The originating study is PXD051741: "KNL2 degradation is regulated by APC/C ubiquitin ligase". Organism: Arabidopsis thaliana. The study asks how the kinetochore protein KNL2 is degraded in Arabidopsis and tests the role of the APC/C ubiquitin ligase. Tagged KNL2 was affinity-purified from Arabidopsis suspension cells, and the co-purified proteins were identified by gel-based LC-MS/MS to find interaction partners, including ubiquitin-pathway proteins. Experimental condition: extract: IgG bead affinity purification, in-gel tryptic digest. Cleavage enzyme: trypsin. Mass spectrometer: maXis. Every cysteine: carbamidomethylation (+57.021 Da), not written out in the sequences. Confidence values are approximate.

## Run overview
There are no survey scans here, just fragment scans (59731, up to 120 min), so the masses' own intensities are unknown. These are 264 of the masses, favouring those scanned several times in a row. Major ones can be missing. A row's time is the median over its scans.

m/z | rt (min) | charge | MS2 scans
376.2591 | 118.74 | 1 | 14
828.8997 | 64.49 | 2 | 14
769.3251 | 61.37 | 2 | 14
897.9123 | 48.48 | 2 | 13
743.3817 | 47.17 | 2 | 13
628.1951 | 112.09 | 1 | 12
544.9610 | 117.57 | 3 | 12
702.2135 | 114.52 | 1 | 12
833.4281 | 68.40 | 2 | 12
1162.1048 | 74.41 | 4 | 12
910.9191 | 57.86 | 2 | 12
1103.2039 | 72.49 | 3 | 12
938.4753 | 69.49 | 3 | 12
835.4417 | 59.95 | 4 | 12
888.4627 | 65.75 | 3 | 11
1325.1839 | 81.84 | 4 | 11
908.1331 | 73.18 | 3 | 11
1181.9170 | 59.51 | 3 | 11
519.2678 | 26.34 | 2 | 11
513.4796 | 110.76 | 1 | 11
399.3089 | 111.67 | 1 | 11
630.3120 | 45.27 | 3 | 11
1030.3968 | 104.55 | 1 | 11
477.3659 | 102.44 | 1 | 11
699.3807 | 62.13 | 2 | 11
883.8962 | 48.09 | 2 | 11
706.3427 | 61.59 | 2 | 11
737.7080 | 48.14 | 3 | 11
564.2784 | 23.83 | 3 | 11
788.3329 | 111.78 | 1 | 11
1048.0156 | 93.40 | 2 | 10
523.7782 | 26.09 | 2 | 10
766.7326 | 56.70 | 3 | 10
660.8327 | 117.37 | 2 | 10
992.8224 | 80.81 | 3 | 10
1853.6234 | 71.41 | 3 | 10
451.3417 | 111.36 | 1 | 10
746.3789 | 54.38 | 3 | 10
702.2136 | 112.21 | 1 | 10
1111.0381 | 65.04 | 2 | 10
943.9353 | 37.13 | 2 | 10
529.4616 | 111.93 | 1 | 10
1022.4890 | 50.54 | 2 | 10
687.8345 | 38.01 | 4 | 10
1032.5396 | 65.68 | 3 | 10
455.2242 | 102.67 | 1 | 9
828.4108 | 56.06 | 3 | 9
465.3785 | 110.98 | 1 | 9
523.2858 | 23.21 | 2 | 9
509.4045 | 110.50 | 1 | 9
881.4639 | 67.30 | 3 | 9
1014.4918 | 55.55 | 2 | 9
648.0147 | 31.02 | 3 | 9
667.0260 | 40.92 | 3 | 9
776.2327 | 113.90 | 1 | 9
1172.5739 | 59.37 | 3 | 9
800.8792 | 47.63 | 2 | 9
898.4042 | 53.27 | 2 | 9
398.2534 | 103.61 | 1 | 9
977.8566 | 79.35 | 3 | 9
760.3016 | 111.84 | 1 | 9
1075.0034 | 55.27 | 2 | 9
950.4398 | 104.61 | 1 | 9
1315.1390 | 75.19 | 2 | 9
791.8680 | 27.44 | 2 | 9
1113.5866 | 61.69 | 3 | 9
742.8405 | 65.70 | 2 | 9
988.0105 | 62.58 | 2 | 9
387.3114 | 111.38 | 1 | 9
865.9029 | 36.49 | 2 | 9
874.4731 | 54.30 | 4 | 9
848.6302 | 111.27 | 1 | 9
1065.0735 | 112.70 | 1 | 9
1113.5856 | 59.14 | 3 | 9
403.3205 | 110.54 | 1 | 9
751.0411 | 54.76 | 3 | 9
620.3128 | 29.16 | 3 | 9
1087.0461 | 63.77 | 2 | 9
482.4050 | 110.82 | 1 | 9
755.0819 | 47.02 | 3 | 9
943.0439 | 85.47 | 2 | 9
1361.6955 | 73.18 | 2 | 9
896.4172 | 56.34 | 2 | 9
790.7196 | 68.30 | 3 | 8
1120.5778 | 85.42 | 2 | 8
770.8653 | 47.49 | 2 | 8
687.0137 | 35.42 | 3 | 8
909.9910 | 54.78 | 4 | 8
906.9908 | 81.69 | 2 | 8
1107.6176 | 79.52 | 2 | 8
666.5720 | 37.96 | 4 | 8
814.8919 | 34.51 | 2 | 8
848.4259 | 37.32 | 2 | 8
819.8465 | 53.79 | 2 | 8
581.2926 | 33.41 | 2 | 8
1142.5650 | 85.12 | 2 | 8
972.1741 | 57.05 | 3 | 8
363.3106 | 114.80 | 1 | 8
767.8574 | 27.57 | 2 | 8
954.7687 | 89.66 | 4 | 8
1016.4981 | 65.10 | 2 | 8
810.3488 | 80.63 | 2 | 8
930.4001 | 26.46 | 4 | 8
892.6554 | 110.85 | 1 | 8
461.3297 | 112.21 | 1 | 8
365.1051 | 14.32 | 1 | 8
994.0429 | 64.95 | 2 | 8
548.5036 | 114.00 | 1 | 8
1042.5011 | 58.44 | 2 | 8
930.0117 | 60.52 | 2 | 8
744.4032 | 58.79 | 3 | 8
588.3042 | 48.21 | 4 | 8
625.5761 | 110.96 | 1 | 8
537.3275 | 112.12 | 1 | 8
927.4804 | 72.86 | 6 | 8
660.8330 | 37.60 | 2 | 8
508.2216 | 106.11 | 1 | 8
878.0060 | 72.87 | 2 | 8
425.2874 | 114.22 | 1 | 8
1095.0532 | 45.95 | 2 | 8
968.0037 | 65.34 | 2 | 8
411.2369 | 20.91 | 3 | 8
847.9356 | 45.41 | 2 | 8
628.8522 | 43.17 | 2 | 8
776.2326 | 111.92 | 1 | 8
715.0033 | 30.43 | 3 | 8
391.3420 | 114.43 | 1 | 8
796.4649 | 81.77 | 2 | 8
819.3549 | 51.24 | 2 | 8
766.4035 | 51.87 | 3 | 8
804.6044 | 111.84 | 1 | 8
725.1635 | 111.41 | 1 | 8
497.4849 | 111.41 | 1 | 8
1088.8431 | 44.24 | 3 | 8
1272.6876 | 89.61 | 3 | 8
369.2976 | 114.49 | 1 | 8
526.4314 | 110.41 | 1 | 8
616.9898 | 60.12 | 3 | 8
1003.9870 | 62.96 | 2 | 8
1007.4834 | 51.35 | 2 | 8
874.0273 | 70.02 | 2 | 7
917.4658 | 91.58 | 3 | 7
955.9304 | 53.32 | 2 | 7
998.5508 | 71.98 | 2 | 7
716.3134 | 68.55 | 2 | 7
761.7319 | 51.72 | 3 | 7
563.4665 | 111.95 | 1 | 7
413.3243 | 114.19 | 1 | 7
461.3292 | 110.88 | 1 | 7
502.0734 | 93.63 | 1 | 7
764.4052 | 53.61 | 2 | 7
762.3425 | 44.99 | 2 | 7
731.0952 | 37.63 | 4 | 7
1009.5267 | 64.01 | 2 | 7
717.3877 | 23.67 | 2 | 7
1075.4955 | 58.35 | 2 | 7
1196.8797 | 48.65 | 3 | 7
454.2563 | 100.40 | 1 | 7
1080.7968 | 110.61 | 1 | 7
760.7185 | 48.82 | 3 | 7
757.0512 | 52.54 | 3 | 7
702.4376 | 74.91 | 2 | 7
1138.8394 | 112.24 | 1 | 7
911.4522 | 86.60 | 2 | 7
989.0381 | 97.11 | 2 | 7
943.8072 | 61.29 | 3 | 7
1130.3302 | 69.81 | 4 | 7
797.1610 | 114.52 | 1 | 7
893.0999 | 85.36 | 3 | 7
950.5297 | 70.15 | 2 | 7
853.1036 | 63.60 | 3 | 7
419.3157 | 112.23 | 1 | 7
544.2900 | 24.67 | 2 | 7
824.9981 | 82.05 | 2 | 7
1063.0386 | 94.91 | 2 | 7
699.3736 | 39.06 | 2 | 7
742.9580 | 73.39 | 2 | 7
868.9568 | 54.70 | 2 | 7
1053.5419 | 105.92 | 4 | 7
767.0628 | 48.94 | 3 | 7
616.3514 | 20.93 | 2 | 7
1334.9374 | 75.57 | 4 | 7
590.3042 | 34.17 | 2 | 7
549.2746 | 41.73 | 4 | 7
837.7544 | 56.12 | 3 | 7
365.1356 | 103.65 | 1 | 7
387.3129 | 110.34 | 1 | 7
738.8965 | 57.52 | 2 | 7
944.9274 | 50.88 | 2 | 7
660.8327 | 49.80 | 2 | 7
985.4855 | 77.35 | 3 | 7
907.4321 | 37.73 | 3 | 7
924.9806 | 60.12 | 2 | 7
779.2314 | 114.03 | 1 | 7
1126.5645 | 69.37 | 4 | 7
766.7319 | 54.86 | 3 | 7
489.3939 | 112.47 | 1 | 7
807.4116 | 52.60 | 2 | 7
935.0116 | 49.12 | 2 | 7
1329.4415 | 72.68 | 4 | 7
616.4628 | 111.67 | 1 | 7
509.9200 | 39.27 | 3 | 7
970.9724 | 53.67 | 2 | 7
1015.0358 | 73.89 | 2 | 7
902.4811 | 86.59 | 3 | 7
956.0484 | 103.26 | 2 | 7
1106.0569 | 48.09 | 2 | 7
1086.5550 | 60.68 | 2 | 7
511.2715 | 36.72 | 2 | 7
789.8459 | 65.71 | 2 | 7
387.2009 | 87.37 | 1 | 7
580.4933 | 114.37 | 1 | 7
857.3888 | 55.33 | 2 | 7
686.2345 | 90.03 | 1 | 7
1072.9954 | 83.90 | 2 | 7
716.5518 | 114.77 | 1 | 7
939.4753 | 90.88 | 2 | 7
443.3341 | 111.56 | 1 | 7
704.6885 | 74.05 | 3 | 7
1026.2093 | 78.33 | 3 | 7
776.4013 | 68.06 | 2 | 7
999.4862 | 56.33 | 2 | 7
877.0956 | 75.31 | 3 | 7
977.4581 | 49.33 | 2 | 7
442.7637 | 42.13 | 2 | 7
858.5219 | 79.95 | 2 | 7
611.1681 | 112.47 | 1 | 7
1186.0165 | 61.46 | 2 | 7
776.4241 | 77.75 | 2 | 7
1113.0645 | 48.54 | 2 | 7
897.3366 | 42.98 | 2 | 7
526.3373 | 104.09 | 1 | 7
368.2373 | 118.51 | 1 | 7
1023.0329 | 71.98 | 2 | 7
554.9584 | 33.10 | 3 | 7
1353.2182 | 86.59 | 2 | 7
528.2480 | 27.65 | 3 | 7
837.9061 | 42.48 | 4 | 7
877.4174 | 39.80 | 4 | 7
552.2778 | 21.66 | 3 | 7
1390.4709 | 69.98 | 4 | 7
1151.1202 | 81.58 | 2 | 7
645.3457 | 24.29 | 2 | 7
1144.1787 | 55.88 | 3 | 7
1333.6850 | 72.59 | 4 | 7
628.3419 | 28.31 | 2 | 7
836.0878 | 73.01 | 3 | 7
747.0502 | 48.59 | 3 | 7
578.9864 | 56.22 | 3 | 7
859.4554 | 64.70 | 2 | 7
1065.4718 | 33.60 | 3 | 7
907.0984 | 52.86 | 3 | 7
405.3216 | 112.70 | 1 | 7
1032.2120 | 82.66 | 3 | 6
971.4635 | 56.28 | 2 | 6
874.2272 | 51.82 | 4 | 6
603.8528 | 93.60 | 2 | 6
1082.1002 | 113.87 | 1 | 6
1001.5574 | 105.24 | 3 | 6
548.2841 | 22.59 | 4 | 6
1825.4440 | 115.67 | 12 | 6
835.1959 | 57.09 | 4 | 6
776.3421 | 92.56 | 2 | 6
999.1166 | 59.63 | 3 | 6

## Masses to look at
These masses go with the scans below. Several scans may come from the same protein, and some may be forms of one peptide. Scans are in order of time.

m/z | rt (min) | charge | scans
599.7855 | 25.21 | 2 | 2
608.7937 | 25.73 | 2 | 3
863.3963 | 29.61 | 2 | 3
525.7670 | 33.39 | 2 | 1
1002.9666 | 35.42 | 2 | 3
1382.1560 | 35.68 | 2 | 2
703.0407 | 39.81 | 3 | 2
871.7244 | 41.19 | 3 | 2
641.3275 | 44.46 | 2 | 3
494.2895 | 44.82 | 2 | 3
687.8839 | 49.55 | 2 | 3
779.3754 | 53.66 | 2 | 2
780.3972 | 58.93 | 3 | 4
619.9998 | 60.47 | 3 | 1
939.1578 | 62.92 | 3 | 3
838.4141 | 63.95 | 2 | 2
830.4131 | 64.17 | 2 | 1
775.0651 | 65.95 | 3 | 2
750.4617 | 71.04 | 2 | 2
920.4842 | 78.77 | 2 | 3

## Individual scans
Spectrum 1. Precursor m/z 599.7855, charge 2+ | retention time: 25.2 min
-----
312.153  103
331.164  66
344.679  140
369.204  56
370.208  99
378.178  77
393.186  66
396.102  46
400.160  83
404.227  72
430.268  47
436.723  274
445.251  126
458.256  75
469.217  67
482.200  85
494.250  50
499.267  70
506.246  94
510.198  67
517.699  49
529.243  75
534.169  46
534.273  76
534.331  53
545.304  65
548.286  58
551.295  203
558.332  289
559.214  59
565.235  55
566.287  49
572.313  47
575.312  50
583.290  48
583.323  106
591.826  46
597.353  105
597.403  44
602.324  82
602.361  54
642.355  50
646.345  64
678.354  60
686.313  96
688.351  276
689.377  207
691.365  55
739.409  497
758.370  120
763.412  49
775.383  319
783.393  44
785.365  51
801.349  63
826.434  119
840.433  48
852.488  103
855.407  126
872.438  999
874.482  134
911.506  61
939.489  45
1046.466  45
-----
Interpreted peaks: 445.251 [y4], 558.332 [y5 +L], 689.377 [y6 +M], 826.434 [y7 +H], 510.198 [b5], 482.200 [a5]
Suggested sequence: ADADHMLGNVR, 90%
Protein: Conserved oligomeric Golgi complex subunit 4 (COG4, Q8L838)

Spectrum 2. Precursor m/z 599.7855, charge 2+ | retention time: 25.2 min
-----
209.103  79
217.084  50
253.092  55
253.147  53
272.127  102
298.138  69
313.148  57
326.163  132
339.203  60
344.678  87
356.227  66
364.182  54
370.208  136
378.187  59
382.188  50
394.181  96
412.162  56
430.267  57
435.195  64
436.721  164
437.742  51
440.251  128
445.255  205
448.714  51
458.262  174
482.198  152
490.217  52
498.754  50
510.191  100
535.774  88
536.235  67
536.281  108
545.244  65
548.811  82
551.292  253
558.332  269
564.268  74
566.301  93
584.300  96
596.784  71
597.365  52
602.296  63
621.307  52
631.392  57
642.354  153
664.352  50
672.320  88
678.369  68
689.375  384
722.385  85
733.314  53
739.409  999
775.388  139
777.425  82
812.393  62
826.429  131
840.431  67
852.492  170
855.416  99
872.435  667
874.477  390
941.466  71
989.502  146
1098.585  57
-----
Same precursor as scan 1 and at about the same time. The peaks in common include that scan's b5, y4, y5, y6 and y7.
Interpreted peaks: 445.255 [y4], 558.332 [y5 +L], 689.375 [y6 +M], 826.429 [y7 +H], 941.466 [y8 +D], 564.268 [y10²⁺ +DA], 510.191 [b5], 482.198 [a5]
Suggested sequence: ADADHMLGNVR, 99%
Protein: Conserved oligomeric Golgi complex subunit 4 (COG4, Q8L838)

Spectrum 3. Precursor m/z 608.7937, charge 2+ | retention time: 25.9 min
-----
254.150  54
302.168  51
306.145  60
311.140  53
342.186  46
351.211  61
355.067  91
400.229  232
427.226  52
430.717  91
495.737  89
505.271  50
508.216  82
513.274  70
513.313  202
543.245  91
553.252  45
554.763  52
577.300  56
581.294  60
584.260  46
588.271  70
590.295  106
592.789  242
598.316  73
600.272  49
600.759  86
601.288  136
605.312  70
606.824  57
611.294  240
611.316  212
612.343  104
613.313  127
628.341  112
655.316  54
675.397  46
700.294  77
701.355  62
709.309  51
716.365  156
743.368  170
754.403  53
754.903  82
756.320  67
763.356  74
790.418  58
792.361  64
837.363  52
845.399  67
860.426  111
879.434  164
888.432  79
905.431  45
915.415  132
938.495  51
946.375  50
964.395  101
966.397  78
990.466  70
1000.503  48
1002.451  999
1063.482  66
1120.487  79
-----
Interpreted peaks: 400.229 [y3 +PQR], 513.313 [y4 +L], 628.341 [y5 +D], 743.368 [y6 +D], 915.415 [y8 +GD], 1002.451 [y9 +S], 302.168 [b3 +TIS], 611.316 [y5-NH3], 600.272 [prec-NH3²⁺]
Suggested sequence: TISGDDDLPQR, 99%
Protein: Protein THALLO (THAL, Q8L3P4)

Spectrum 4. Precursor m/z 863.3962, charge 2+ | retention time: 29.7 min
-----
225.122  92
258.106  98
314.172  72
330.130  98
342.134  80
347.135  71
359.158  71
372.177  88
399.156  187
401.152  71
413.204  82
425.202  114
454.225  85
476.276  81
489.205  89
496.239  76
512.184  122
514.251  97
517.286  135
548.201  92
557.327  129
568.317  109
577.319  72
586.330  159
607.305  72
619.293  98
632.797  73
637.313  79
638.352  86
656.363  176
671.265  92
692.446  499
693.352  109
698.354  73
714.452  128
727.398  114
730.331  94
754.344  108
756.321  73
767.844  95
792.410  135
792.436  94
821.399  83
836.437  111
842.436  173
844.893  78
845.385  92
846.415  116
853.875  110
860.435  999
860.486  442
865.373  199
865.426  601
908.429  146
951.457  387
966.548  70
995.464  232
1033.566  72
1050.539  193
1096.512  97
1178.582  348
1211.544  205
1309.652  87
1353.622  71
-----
Interpreted peaks: 476.276 [y4], 577.319 [y5 +T], 836.437 [y8 +STA], 951.457 [y9 +D], 1050.539 [y10 +V], 1178.582 [y11 +Q], 1309.652 [y12 +M], 330.130 [b3 +EAE], 548.201 [b5 +SM], 754.344 [y14-H2O²⁺], 399.156 [b4-H2O]
Suggested sequence: EAESMQVDSTATTVEK, 98%
Protein: 26S proteasome non-ATPase regulatory subunit 1 homolog B (RPN2B, Q9MAT0)

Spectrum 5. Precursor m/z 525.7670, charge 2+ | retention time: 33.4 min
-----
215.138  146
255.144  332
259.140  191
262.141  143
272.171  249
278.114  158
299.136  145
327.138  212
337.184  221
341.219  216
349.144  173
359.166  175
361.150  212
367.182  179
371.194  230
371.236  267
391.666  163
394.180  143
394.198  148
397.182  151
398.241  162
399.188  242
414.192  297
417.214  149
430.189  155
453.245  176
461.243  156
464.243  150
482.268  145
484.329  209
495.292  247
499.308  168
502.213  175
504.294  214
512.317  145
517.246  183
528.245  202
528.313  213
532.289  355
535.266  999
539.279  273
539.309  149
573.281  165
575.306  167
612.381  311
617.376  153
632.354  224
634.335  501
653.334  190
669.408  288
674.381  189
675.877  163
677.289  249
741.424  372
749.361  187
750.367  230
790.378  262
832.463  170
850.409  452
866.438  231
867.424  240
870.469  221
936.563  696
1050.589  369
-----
Interpreted peaks: 535.266 [y5], 634.335 [y6 +V], 749.361 [y7 +D], 850.409 [y8 +T], 259.140 [y2-NH3], 399.188 [b4-H2O]
Suggested sequence: SLTDVGAMTR, 99%
Protein: Conserved oligomeric Golgi complex subunit 4 (COG4, Q8L838)
Probable second peptide in the scan: FNLSQQIDHPGPPK (3+), giving 341.219 [y3], 398.241 [y4], 495.292 [y5], 632.354 [y6]

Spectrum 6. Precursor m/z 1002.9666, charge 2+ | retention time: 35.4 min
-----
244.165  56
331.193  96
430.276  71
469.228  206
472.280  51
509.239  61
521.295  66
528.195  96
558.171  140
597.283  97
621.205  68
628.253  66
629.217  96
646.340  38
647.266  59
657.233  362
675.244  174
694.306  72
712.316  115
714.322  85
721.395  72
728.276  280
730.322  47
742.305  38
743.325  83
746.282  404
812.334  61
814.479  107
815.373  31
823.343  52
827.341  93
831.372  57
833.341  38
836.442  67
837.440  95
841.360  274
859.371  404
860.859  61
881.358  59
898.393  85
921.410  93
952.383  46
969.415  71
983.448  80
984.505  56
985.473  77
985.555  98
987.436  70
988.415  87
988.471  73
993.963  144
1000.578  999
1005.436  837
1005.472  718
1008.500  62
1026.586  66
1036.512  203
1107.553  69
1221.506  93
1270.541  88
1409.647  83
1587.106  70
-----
Interpreted peaks: 521.295 [y5], 836.442 [y8 +TVD], 1036.512 [y10 +AE], 1107.553 [y11 +A], 469.228 [b4], 597.283 [b5 +Q], 712.316 [b6 +D], 827.341 [b7 +D], 898.393 [b8 +A], 969.415 [b9 +A], 1270.541 [b12 +AET], 694.306 [b6-H2O], 881.358 [b8-NH3], 952.383 [b9-NH3], 993.963 [prec-H2O²⁺]
Suggested sequence: PEIEQDDAAAETVDSSTVK, 99%
Protein: Conserved oligomeric Golgi complex subunit 4 (COG4, Q8L838)

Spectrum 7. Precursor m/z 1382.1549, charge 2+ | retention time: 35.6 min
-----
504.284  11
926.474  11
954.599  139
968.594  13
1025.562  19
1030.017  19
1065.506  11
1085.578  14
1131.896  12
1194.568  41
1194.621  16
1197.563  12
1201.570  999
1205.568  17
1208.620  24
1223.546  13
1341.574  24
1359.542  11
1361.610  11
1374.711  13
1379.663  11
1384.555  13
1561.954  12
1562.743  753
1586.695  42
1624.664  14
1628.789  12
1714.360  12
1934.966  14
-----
Interpreted peaks: no ion series assigned
Suggested sequence: unassigned

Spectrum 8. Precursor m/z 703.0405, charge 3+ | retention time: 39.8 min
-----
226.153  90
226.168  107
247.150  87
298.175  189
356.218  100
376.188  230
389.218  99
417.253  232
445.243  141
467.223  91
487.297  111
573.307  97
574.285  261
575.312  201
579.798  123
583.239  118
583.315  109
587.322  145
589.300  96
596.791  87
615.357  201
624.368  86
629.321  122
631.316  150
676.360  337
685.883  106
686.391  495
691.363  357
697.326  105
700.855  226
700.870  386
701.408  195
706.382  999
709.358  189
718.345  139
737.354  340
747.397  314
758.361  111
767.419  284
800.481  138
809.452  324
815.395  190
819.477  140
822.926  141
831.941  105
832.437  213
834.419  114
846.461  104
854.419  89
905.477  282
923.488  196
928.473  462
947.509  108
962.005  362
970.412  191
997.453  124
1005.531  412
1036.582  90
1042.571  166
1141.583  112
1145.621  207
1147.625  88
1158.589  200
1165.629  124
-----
Interpreted peaks: 575.312 [y6], 676.360 [y7 +T], 747.397 [y8 +A], 846.461 [y9 +V], 947.509 [y10 +T], 1145.621 [y12 +PT], 573.307 [y12²⁺], 685.883 [y14²⁺ +PK], 767.419 [y15²⁺ +Y], 831.941 [y16²⁺ +E], 905.477 [y17²⁺ +F], 962.005 [y18²⁺ +L], 1005.531 [y19²⁺ +S], 298.175 [b3 +PSL], 445.243 [b4 +F], 574.285 [b5 +E], 737.354 [b6 +Y], 834.419 [b7 +P], 631.316 [b11²⁺], 822.926 [y16-H2O²⁺], 709.358 [a6], 389.218 [int(YPK)], 624.368 [int(PKPTTV)]
Suggested sequence: PSLFEYPKPTTVATANTAAK, 99%
Protein: 26S proteasome non-ATPase regulatory subunit 1 homolog B (RPN2B, Q9MAT0)

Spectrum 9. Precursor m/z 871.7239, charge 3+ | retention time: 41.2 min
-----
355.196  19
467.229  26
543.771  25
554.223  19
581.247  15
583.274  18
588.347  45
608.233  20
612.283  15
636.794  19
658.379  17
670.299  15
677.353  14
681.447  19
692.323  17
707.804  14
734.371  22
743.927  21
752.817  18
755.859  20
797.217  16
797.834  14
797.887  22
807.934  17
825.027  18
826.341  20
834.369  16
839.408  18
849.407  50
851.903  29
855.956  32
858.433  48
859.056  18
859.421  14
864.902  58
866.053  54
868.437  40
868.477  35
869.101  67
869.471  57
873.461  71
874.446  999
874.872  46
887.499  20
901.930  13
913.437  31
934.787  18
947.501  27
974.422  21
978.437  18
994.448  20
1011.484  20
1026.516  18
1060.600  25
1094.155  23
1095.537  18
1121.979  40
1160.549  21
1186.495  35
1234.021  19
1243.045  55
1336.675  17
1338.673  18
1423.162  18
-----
Interpreted peaks: 543.771 [y10²⁺], 636.794 [y12²⁺ +AD], 1121.979 [y20²⁺], 1186.495 [y21²⁺ +E], 1243.045 [y22²⁺ +L], 734.371 [b6], 849.407 [b7 +D], 1234.021 [b22²⁺], 994.448 [b8-H2O], 866.053 [prec-NH3³⁺]
Suggested sequence: KLETFDDYVDDADNSTHNVTADK, 90%
Protein: Protein THALLO (THAL, Q8L3P4)

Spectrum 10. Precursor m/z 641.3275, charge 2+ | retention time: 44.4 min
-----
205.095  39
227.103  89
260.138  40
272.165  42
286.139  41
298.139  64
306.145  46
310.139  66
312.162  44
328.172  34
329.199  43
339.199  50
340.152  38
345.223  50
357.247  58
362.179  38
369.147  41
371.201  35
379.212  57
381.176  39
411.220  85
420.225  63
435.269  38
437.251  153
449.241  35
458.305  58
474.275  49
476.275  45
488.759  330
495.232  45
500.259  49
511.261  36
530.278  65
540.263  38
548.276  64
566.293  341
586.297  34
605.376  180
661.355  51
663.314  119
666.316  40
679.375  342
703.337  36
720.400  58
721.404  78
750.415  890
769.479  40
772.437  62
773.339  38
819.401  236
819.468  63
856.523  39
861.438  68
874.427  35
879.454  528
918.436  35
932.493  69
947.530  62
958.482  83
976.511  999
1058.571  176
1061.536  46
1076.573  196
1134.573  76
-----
Interpreted peaks: 437.251 [y3 +YVR], 566.293 [y4 +E], 679.375 [y5 +L], 750.415 [y6 +A], 879.454 [y7 +E], 976.511 [y8 +P], 488.759 [y8²⁺], 1134.573 [y10 +GT], 205.095 [b2 +FG], 306.145 [b3 +T], 420.225 [y3-NH3], 548.276 [y4-H2O], 861.438 [y7-H2O], 530.278 [y9-H2O²⁺], 227.103 [int(PE)], 298.139 [int(PEA)], 411.220 [int(PEAL)], 540.263 [int(PEALE)]
Suggested sequence: FGTPEALEYVR, 99%
Protein: Conserved oligomeric Golgi complex subunit 4 (COG4, Q8L838)

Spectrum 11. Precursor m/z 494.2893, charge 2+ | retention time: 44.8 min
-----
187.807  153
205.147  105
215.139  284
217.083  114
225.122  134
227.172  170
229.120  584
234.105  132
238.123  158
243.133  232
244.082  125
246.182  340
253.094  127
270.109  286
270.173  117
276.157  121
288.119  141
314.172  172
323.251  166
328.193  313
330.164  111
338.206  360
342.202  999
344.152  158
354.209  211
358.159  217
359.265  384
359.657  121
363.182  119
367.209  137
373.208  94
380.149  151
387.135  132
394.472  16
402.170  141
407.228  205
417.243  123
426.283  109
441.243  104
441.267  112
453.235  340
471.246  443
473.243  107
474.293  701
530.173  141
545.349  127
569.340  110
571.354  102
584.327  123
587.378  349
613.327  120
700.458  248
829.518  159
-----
Interpreted peaks: 246.182 [y2 +VK], 359.265 [y3 +I], 474.293 [y4 +D], 587.378 [y5 +L], 700.458 [y6 +I], 288.119 [b3 +SAE], 270.109 [b3-H2O], 314.172 [int(AEI)], 342.202 [int(ILD)], 471.246 [int(EILD)]
Suggested sequence: SAEILDIVK, 99%
Protein: Conserved oligomeric Golgi complex subunit 4 (COG4, Q8L838)

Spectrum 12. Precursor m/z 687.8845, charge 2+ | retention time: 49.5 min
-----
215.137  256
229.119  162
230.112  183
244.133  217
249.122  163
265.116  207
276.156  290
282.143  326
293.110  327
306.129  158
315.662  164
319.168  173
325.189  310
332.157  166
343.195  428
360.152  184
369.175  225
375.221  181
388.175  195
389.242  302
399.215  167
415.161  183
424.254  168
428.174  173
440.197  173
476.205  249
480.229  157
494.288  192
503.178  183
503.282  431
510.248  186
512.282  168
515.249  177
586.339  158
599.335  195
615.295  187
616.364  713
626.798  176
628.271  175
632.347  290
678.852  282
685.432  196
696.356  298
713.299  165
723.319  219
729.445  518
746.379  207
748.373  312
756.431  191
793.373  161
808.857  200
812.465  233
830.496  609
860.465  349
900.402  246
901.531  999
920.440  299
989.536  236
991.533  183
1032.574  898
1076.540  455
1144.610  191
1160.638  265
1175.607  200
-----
Interpreted peaks: 276.156 [y2 +EK], 389.242 [y3 +L], 503.282 [y4 +N], 616.364 [y5 +L], 729.445 [y6 +I], 830.496 [y7 +T], 901.531 [y8 +A], 1032.574 [y9 +M], 1160.638 [y10 +Q], 215.137 [b2 +LT], 343.195 [b3 +Q], 599.335 [y5-NH3], 325.189 [b3-H2O]
Suggested sequence: LTQMATILNLEK, 99%
Protein: Conserved oligomeric Golgi complex subunit 4 (COG4, Q8L838)

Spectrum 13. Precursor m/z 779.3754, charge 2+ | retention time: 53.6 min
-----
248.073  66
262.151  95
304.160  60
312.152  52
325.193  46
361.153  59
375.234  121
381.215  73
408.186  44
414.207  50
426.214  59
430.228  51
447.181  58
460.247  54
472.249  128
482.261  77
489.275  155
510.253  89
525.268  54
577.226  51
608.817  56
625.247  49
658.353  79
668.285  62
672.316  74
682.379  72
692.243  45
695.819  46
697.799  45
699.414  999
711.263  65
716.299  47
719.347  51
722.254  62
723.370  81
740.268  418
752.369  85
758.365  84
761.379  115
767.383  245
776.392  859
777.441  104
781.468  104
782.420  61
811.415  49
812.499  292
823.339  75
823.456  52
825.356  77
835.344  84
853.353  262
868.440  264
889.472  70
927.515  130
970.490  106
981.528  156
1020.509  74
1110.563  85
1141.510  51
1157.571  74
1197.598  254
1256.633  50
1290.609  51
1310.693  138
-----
Interpreted peaks: 482.261 [y4], 682.379 [y6 +LS], 811.415 [y7 +E], 868.440 [y8 +G], 981.528 [y9 +L], 1110.563 [y10 +E], 1197.598 [y11 +S], 1310.693 [y12 +L], 248.073 [b2 +SC], 361.153 [b3 +L], 577.226 [b5 +SE], 426.214 [y8-NH3²⁺]
Suggested sequence: SCLSELGELSSTFK, 99%
Protein: Conserved oligomeric Golgi complex subunit 4 (COG4, Q8L838)

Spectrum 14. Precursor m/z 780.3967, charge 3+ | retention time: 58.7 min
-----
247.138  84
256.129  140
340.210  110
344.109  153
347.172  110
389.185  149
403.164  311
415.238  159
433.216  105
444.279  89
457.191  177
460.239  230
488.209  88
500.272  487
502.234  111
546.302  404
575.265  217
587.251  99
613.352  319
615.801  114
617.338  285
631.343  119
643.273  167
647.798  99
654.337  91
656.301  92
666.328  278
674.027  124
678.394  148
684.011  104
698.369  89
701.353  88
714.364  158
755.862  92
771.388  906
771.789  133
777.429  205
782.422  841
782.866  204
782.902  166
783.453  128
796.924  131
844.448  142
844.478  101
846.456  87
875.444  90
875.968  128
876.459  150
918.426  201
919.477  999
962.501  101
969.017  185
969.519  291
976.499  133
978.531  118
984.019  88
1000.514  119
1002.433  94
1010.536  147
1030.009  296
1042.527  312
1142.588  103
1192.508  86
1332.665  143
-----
Interpreted peaks: 444.279 [y4], 678.394 [y6 +PH], 796.924 [y15²⁺], 875.968 [y17²⁺ +SA], 919.477 [y18²⁺ +S], 969.017 [y19²⁺ +V], 1042.527 [y20²⁺ +M[Oxidation]], 256.129 [b3 +[Acetyl]-AAA], 403.164 [b4 +M[Oxidation]], 502.234 [b5 +V], 1010.536 [y20-CH4SO²⁺], 389.185 [int(AAM[Oxidation]V)], 969.519 [y19²⁺ iso1]
Suggested sequence: [Acetyl]-AAAM[Oxidation]VSSAGGLLAM[Oxidation]LNEPHPSLK, 90%
Protein: 26S proteasome non-ATPase regulatory subunit 1 homolog B (RPN2B, Q9MAT0)

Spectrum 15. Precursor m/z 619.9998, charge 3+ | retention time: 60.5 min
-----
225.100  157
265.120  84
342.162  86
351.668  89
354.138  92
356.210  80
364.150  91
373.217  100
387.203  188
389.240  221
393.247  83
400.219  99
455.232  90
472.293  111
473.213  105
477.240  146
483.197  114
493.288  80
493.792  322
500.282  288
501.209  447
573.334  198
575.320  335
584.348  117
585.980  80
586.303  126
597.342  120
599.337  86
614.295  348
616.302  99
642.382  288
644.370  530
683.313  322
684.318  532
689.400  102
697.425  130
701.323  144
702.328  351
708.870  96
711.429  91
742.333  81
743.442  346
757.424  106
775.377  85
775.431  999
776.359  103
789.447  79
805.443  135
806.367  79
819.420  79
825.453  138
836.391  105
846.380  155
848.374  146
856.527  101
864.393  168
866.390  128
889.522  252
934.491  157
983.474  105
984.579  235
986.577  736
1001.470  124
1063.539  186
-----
Interpreted peaks: 373.217 [y3 +TPR], 472.293 [y4 +V], 573.334 [y5 +T], 644.370 [y6 +A], 743.442 [y7 +V], 856.527 [y8 +L], 984.579 [y9 +Q], 1001.470 [b9], 983.474 [b9-H2O]
Suggested sequence: QLLNSGMEQLVATVTPR selected as M+1, 90%
Protein: Conserved oligomeric Golgi complex subunit 4 (COG4, Q8L838)

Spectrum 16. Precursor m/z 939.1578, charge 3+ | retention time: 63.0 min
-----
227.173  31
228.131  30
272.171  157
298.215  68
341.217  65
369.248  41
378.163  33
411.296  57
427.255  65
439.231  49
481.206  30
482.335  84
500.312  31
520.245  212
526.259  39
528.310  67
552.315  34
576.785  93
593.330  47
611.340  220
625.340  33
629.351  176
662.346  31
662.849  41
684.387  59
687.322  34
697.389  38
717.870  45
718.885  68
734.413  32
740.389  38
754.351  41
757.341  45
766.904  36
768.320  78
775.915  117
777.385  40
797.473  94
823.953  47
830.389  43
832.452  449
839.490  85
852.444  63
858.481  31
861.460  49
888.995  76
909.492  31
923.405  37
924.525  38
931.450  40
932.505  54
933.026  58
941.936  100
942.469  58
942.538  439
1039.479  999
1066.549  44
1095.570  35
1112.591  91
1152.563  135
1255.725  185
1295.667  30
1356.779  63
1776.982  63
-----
Interpreted peaks: 272.171 [y2 +PR], 757.341 [y7], 1039.479 [y11], 520.245 [y11²⁺], 1152.563 [y12 +L], 576.785 [y12²⁺], 852.444 [y17²⁺], 1066.549 [y21²⁺], 298.215 [b3 +LAI], 411.296 [b4 +L], 482.335 [b5 +A], 684.387 [b7 +SD], 797.473 [b8 +I], 1112.591 [b11 +NNS], 1776.982 [b17], 1095.570 [b11-NH3], 341.217 [int(LNI)], 369.248 [int(AILA)], 439.231 [int(PNLN)], 552.315 [int(PNLNI)]
Suggested sequence: LAILASDINNSPNLNILPGGASEGPDPR, 90%
Protein: Conserved oligomeric Golgi complex subunit 4 (COG4, Q8L838)

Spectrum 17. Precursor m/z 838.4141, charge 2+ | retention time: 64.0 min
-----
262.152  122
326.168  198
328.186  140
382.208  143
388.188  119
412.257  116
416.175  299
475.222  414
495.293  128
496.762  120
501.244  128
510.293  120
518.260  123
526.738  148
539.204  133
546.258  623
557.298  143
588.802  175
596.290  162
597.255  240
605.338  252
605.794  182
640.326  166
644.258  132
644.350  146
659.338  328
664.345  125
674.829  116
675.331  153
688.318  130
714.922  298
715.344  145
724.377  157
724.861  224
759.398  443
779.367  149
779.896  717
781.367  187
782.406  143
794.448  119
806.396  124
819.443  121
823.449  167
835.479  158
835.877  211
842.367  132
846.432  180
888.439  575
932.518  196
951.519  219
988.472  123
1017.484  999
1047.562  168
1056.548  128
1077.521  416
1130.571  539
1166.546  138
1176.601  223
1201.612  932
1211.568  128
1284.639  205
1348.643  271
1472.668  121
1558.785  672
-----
Interpreted peaks: 759.398 [y6], 888.439 [y7 +E], 1017.484 [y8 +E], 1130.571 [y9 +I], 1201.612 [y10 +A], 1348.643 [y11 +M[Oxidation]], 674.829 [y11²⁺], 328.186 [b3 +DIV], 475.222 [b4 +M[Oxidation]], 546.258 [b5 +A], 659.338 [b6 +I], 1284.639 [y11-CH4SO], 715.344 [y12-H2O²⁺], 675.331 [y11²⁺ iso1]
Suggested sequence: DIVM[Oxidation]AIEENDEILR, 90%
Protein: Conserved oligomeric Golgi complex subunit 4 (COG4, Q8L838)

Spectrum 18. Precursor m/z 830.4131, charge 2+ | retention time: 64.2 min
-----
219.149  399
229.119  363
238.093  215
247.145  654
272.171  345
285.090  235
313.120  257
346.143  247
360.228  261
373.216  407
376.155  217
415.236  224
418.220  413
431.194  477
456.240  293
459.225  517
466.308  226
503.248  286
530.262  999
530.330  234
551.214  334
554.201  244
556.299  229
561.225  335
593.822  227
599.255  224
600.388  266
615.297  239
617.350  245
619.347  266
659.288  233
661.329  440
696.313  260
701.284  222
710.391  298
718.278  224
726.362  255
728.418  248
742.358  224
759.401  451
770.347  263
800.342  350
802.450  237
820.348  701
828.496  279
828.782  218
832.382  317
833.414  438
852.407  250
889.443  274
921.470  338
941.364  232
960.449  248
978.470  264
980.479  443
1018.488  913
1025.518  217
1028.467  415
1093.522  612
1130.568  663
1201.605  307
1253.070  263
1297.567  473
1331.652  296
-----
Compared with scan 17, the neutral mass is about 16.00 Da lighter. Recurring here: that scan's y6, y9 and y10. Moved by the same mass: scan 17's b4 to 459.225, b5 to 530.262.
Interpreted peaks: 530.330 [y4], 759.401 [y6 +ND], 1130.568 [y9 +IEE], 1201.605 [y10 +A], 229.119 [b2 +DI], 459.225 [b4 +VM], 530.262 [b5 +A]
Suggested sequence: DIVMAIEENDEILR, 90%
Protein: Conserved oligomeric Golgi complex subunit 4 (COG4, Q8L838)
Probable second peptide in the scan: VFISDDFDGELFPR (2+), giving 247.145 [b2], 272.171 [y2], 360.228 [b3], 833.414 [y7], 980.479 [y8], 1297.567 [y11]

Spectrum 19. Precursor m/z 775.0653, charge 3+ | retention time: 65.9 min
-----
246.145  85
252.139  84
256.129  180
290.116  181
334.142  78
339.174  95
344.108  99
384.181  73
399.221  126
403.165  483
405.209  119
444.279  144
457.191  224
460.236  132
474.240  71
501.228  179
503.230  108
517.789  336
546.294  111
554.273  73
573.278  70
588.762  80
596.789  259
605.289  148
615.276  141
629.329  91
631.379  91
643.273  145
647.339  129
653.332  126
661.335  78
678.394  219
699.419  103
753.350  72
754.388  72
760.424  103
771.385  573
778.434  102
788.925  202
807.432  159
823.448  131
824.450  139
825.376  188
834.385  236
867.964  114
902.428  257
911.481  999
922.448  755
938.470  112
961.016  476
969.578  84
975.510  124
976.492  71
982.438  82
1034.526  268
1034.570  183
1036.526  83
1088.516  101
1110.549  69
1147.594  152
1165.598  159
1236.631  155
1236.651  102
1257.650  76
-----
Against scan 14, the neutral mass is about 15.99 Da lighter. Recurring here: scan 14's b3, b4, y4 and y6. Moved by the same mass, divided by the ion's charge: scan 14's y15²⁺ to 788.925, y17²⁺ to 867.964, y18²⁺ to 911.481, y19²⁺ to 961.016, y20²⁺ to 1034.526.
Interpreted peaks: 444.279 [y4], 678.394 [y6 +PH], 807.432 [y7 +E], 1034.570 [y9 +LN], 517.789 [y9²⁺], 1165.598 [y10 +M], 1236.631 [y11 +A], 760.424 [y14²⁺ +GLL], 788.925 [y15²⁺ +G], 824.450 [y16²⁺ +A], 867.964 [y17²⁺ +S], 911.481 [y18²⁺ +S], 961.016 [y19²⁺ +V], 1034.526 [y20²⁺ +M[Oxidation]], 256.129 [b3 +[Acetyl]-AAA], 403.165 [b4 +M[Oxidation]], 1147.594 [y10-H2O], 290.116 [int(AAM[Oxidation])], 334.142 [int(M[Oxidation]VS)]
Suggested sequence: [Acetyl]-AAAM[Oxidation]VSSAGGLLAMLNEPHPSLK, 99%
Protein: 26S proteasome non-ATPase regulatory subunit 1 homolog B (RPN2B, Q9MAT0)

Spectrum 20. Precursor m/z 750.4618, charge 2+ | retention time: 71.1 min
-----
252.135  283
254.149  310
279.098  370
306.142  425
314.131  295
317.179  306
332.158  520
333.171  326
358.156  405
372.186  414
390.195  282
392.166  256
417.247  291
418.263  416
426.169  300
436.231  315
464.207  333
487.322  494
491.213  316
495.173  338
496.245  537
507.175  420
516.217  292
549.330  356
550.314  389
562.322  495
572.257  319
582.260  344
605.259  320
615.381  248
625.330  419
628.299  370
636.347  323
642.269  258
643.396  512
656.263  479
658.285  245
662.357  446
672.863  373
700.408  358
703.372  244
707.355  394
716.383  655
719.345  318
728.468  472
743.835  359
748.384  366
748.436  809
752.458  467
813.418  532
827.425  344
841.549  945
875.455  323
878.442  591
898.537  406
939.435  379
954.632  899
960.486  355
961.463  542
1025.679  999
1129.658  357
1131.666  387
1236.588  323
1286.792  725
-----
Interpreted peaks: 487.322 [y5], 615.381 [y6 +Q], 728.468 [y7 +L], 841.549 [y8 +L], 954.632 [y9 +L], 1025.679 [y10 +A], 643.396 [y12²⁺ +PY]
Suggested sequence: TIPYALLLQVAGLK, 95%
Protein: ENHANCED DISEASE RESISTANCE protein (DUF1336) (At5g35180, F4JYC1)

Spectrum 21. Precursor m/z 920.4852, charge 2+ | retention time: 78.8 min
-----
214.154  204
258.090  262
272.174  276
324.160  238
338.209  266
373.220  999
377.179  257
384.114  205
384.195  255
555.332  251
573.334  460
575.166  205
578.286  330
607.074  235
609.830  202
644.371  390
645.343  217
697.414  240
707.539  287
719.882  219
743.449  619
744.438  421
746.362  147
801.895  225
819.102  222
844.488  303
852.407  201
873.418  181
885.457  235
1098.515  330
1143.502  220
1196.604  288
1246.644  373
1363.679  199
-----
Interpreted peaks: 272.174 [y2 +PR], 373.220 [y3 +T], 573.334 [y5 +TV], 644.371 [y6 +A], 743.449 [y7 +V], 338.209 [b3 +[Gln->pyro-Glu]-QLL], 1196.604 [b11], 555.332 [y5-H2O], 578.286 [b6-H2O]
Suggested sequence: [Gln->pyro-Glu]-QLLNSGMEQLVATVTPR, 90%
Protein: Conserved oligomeric Golgi complex subunit 4 (COG4, Q8L838)

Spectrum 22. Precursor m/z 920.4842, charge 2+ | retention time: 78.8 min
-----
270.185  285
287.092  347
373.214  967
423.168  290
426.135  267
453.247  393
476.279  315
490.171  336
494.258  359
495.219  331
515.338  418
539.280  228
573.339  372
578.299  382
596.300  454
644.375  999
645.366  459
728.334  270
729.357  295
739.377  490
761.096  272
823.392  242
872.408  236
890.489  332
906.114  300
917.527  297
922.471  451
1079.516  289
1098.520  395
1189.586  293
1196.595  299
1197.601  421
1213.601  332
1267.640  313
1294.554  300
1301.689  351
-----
The same precursor as scan 21 and at about the same time. The peaks in common include that scan's b11, y3, y5 and y6.
Interpreted peaks: 373.214 [y3 +TPR], 573.339 [y5 +TV], 644.375 [y6 +A], 1301.689 [y12], 539.280 [b5], 596.300 [b6 +G], 1196.595 [b11], 1267.640 [b12 +A], 578.299 [b6-H2O], 1079.516 [b10-H2O], 1197.601 [b11 iso1]
Suggested sequence: [Gln->pyro-Glu]-QLLNSGMEQLVATVTPR, 90%
Protein: Conserved oligomeric Golgi complex subunit 4 (COG4, Q8L838)

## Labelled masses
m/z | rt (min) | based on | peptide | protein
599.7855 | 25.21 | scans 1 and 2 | ADADHMLGNVR | COG4
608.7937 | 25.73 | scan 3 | TISGDDDLPQR | THAL
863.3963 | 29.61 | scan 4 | EAESMQVDSTATTVEK | RPN2B
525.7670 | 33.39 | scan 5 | SLTDVGAMTR | COG4
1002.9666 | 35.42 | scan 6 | PEIEQDDAAAETVDSSTVK | COG4
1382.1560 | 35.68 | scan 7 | no label | -
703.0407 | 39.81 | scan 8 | PSLFEYPKPTTVATANTAAK | RPN2B
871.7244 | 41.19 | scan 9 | KLETFDDYVDDADNSTHNVTADK | THAL
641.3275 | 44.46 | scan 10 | FGTPEALEYVR | COG4
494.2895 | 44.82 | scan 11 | SAEILDIVK | COG4
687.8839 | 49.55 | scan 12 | LTQMATILNLEK | COG4
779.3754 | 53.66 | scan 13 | SCLSELGELSSTFK | COG4
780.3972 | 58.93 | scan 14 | [Acetyl]-AAAM[Oxidation]VSSAGGLLAM[Oxidation]LNEPHPSLK | RPN2B
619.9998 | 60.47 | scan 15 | QLLNSGMEQLVATVTPR selected as M+1 | COG4
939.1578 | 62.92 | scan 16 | LAILASDINNSPNLNILPGGASEGPDPR | COG4
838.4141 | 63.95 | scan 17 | DIVM[Oxidation]AIEENDEILR | COG4
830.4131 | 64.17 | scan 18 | DIVMAIEENDEILR | COG4
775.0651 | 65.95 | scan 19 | [Acetyl]-AAAM[Oxidation]VSSAGGLLAMLNEPHPSLK | RPN2B
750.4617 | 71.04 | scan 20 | TIPYALLLQVAGLK | ENHANCED DISEASE RESISTANCE protein (DUF1336) (F4JYC1)
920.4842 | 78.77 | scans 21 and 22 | [Gln->pyro-Glu]-QLLNSGMEQLVATVTPR | COG4

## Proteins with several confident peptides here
- Scans 1, 2, 5, 6, 10, 11, 12, 13, 15, 16, 17, 18, 21 and 22: 10 peptides of Conserved oligomeric Golgi complex subunit 4 (COG4, Q8L838). These scans cover residues 2-41, 77-96, 265-278, 314-341, 542-572 and 683-694 of its 738 residues.
- Scans 3 and 9: 2 peptides of Protein THALLO (THAL, Q8L3P4). These scans cover residues 443-465 and 478-488 of its 654 residues.
- Scans 4, 8, 14 and 19: 3 peptides of 26S proteasome non-ATPase regulatory subunit 1 homolog B (RPN2B, Q9MAT0). These scans cover residues 2-24, 818-837 and 881-896 of its 1001 residues.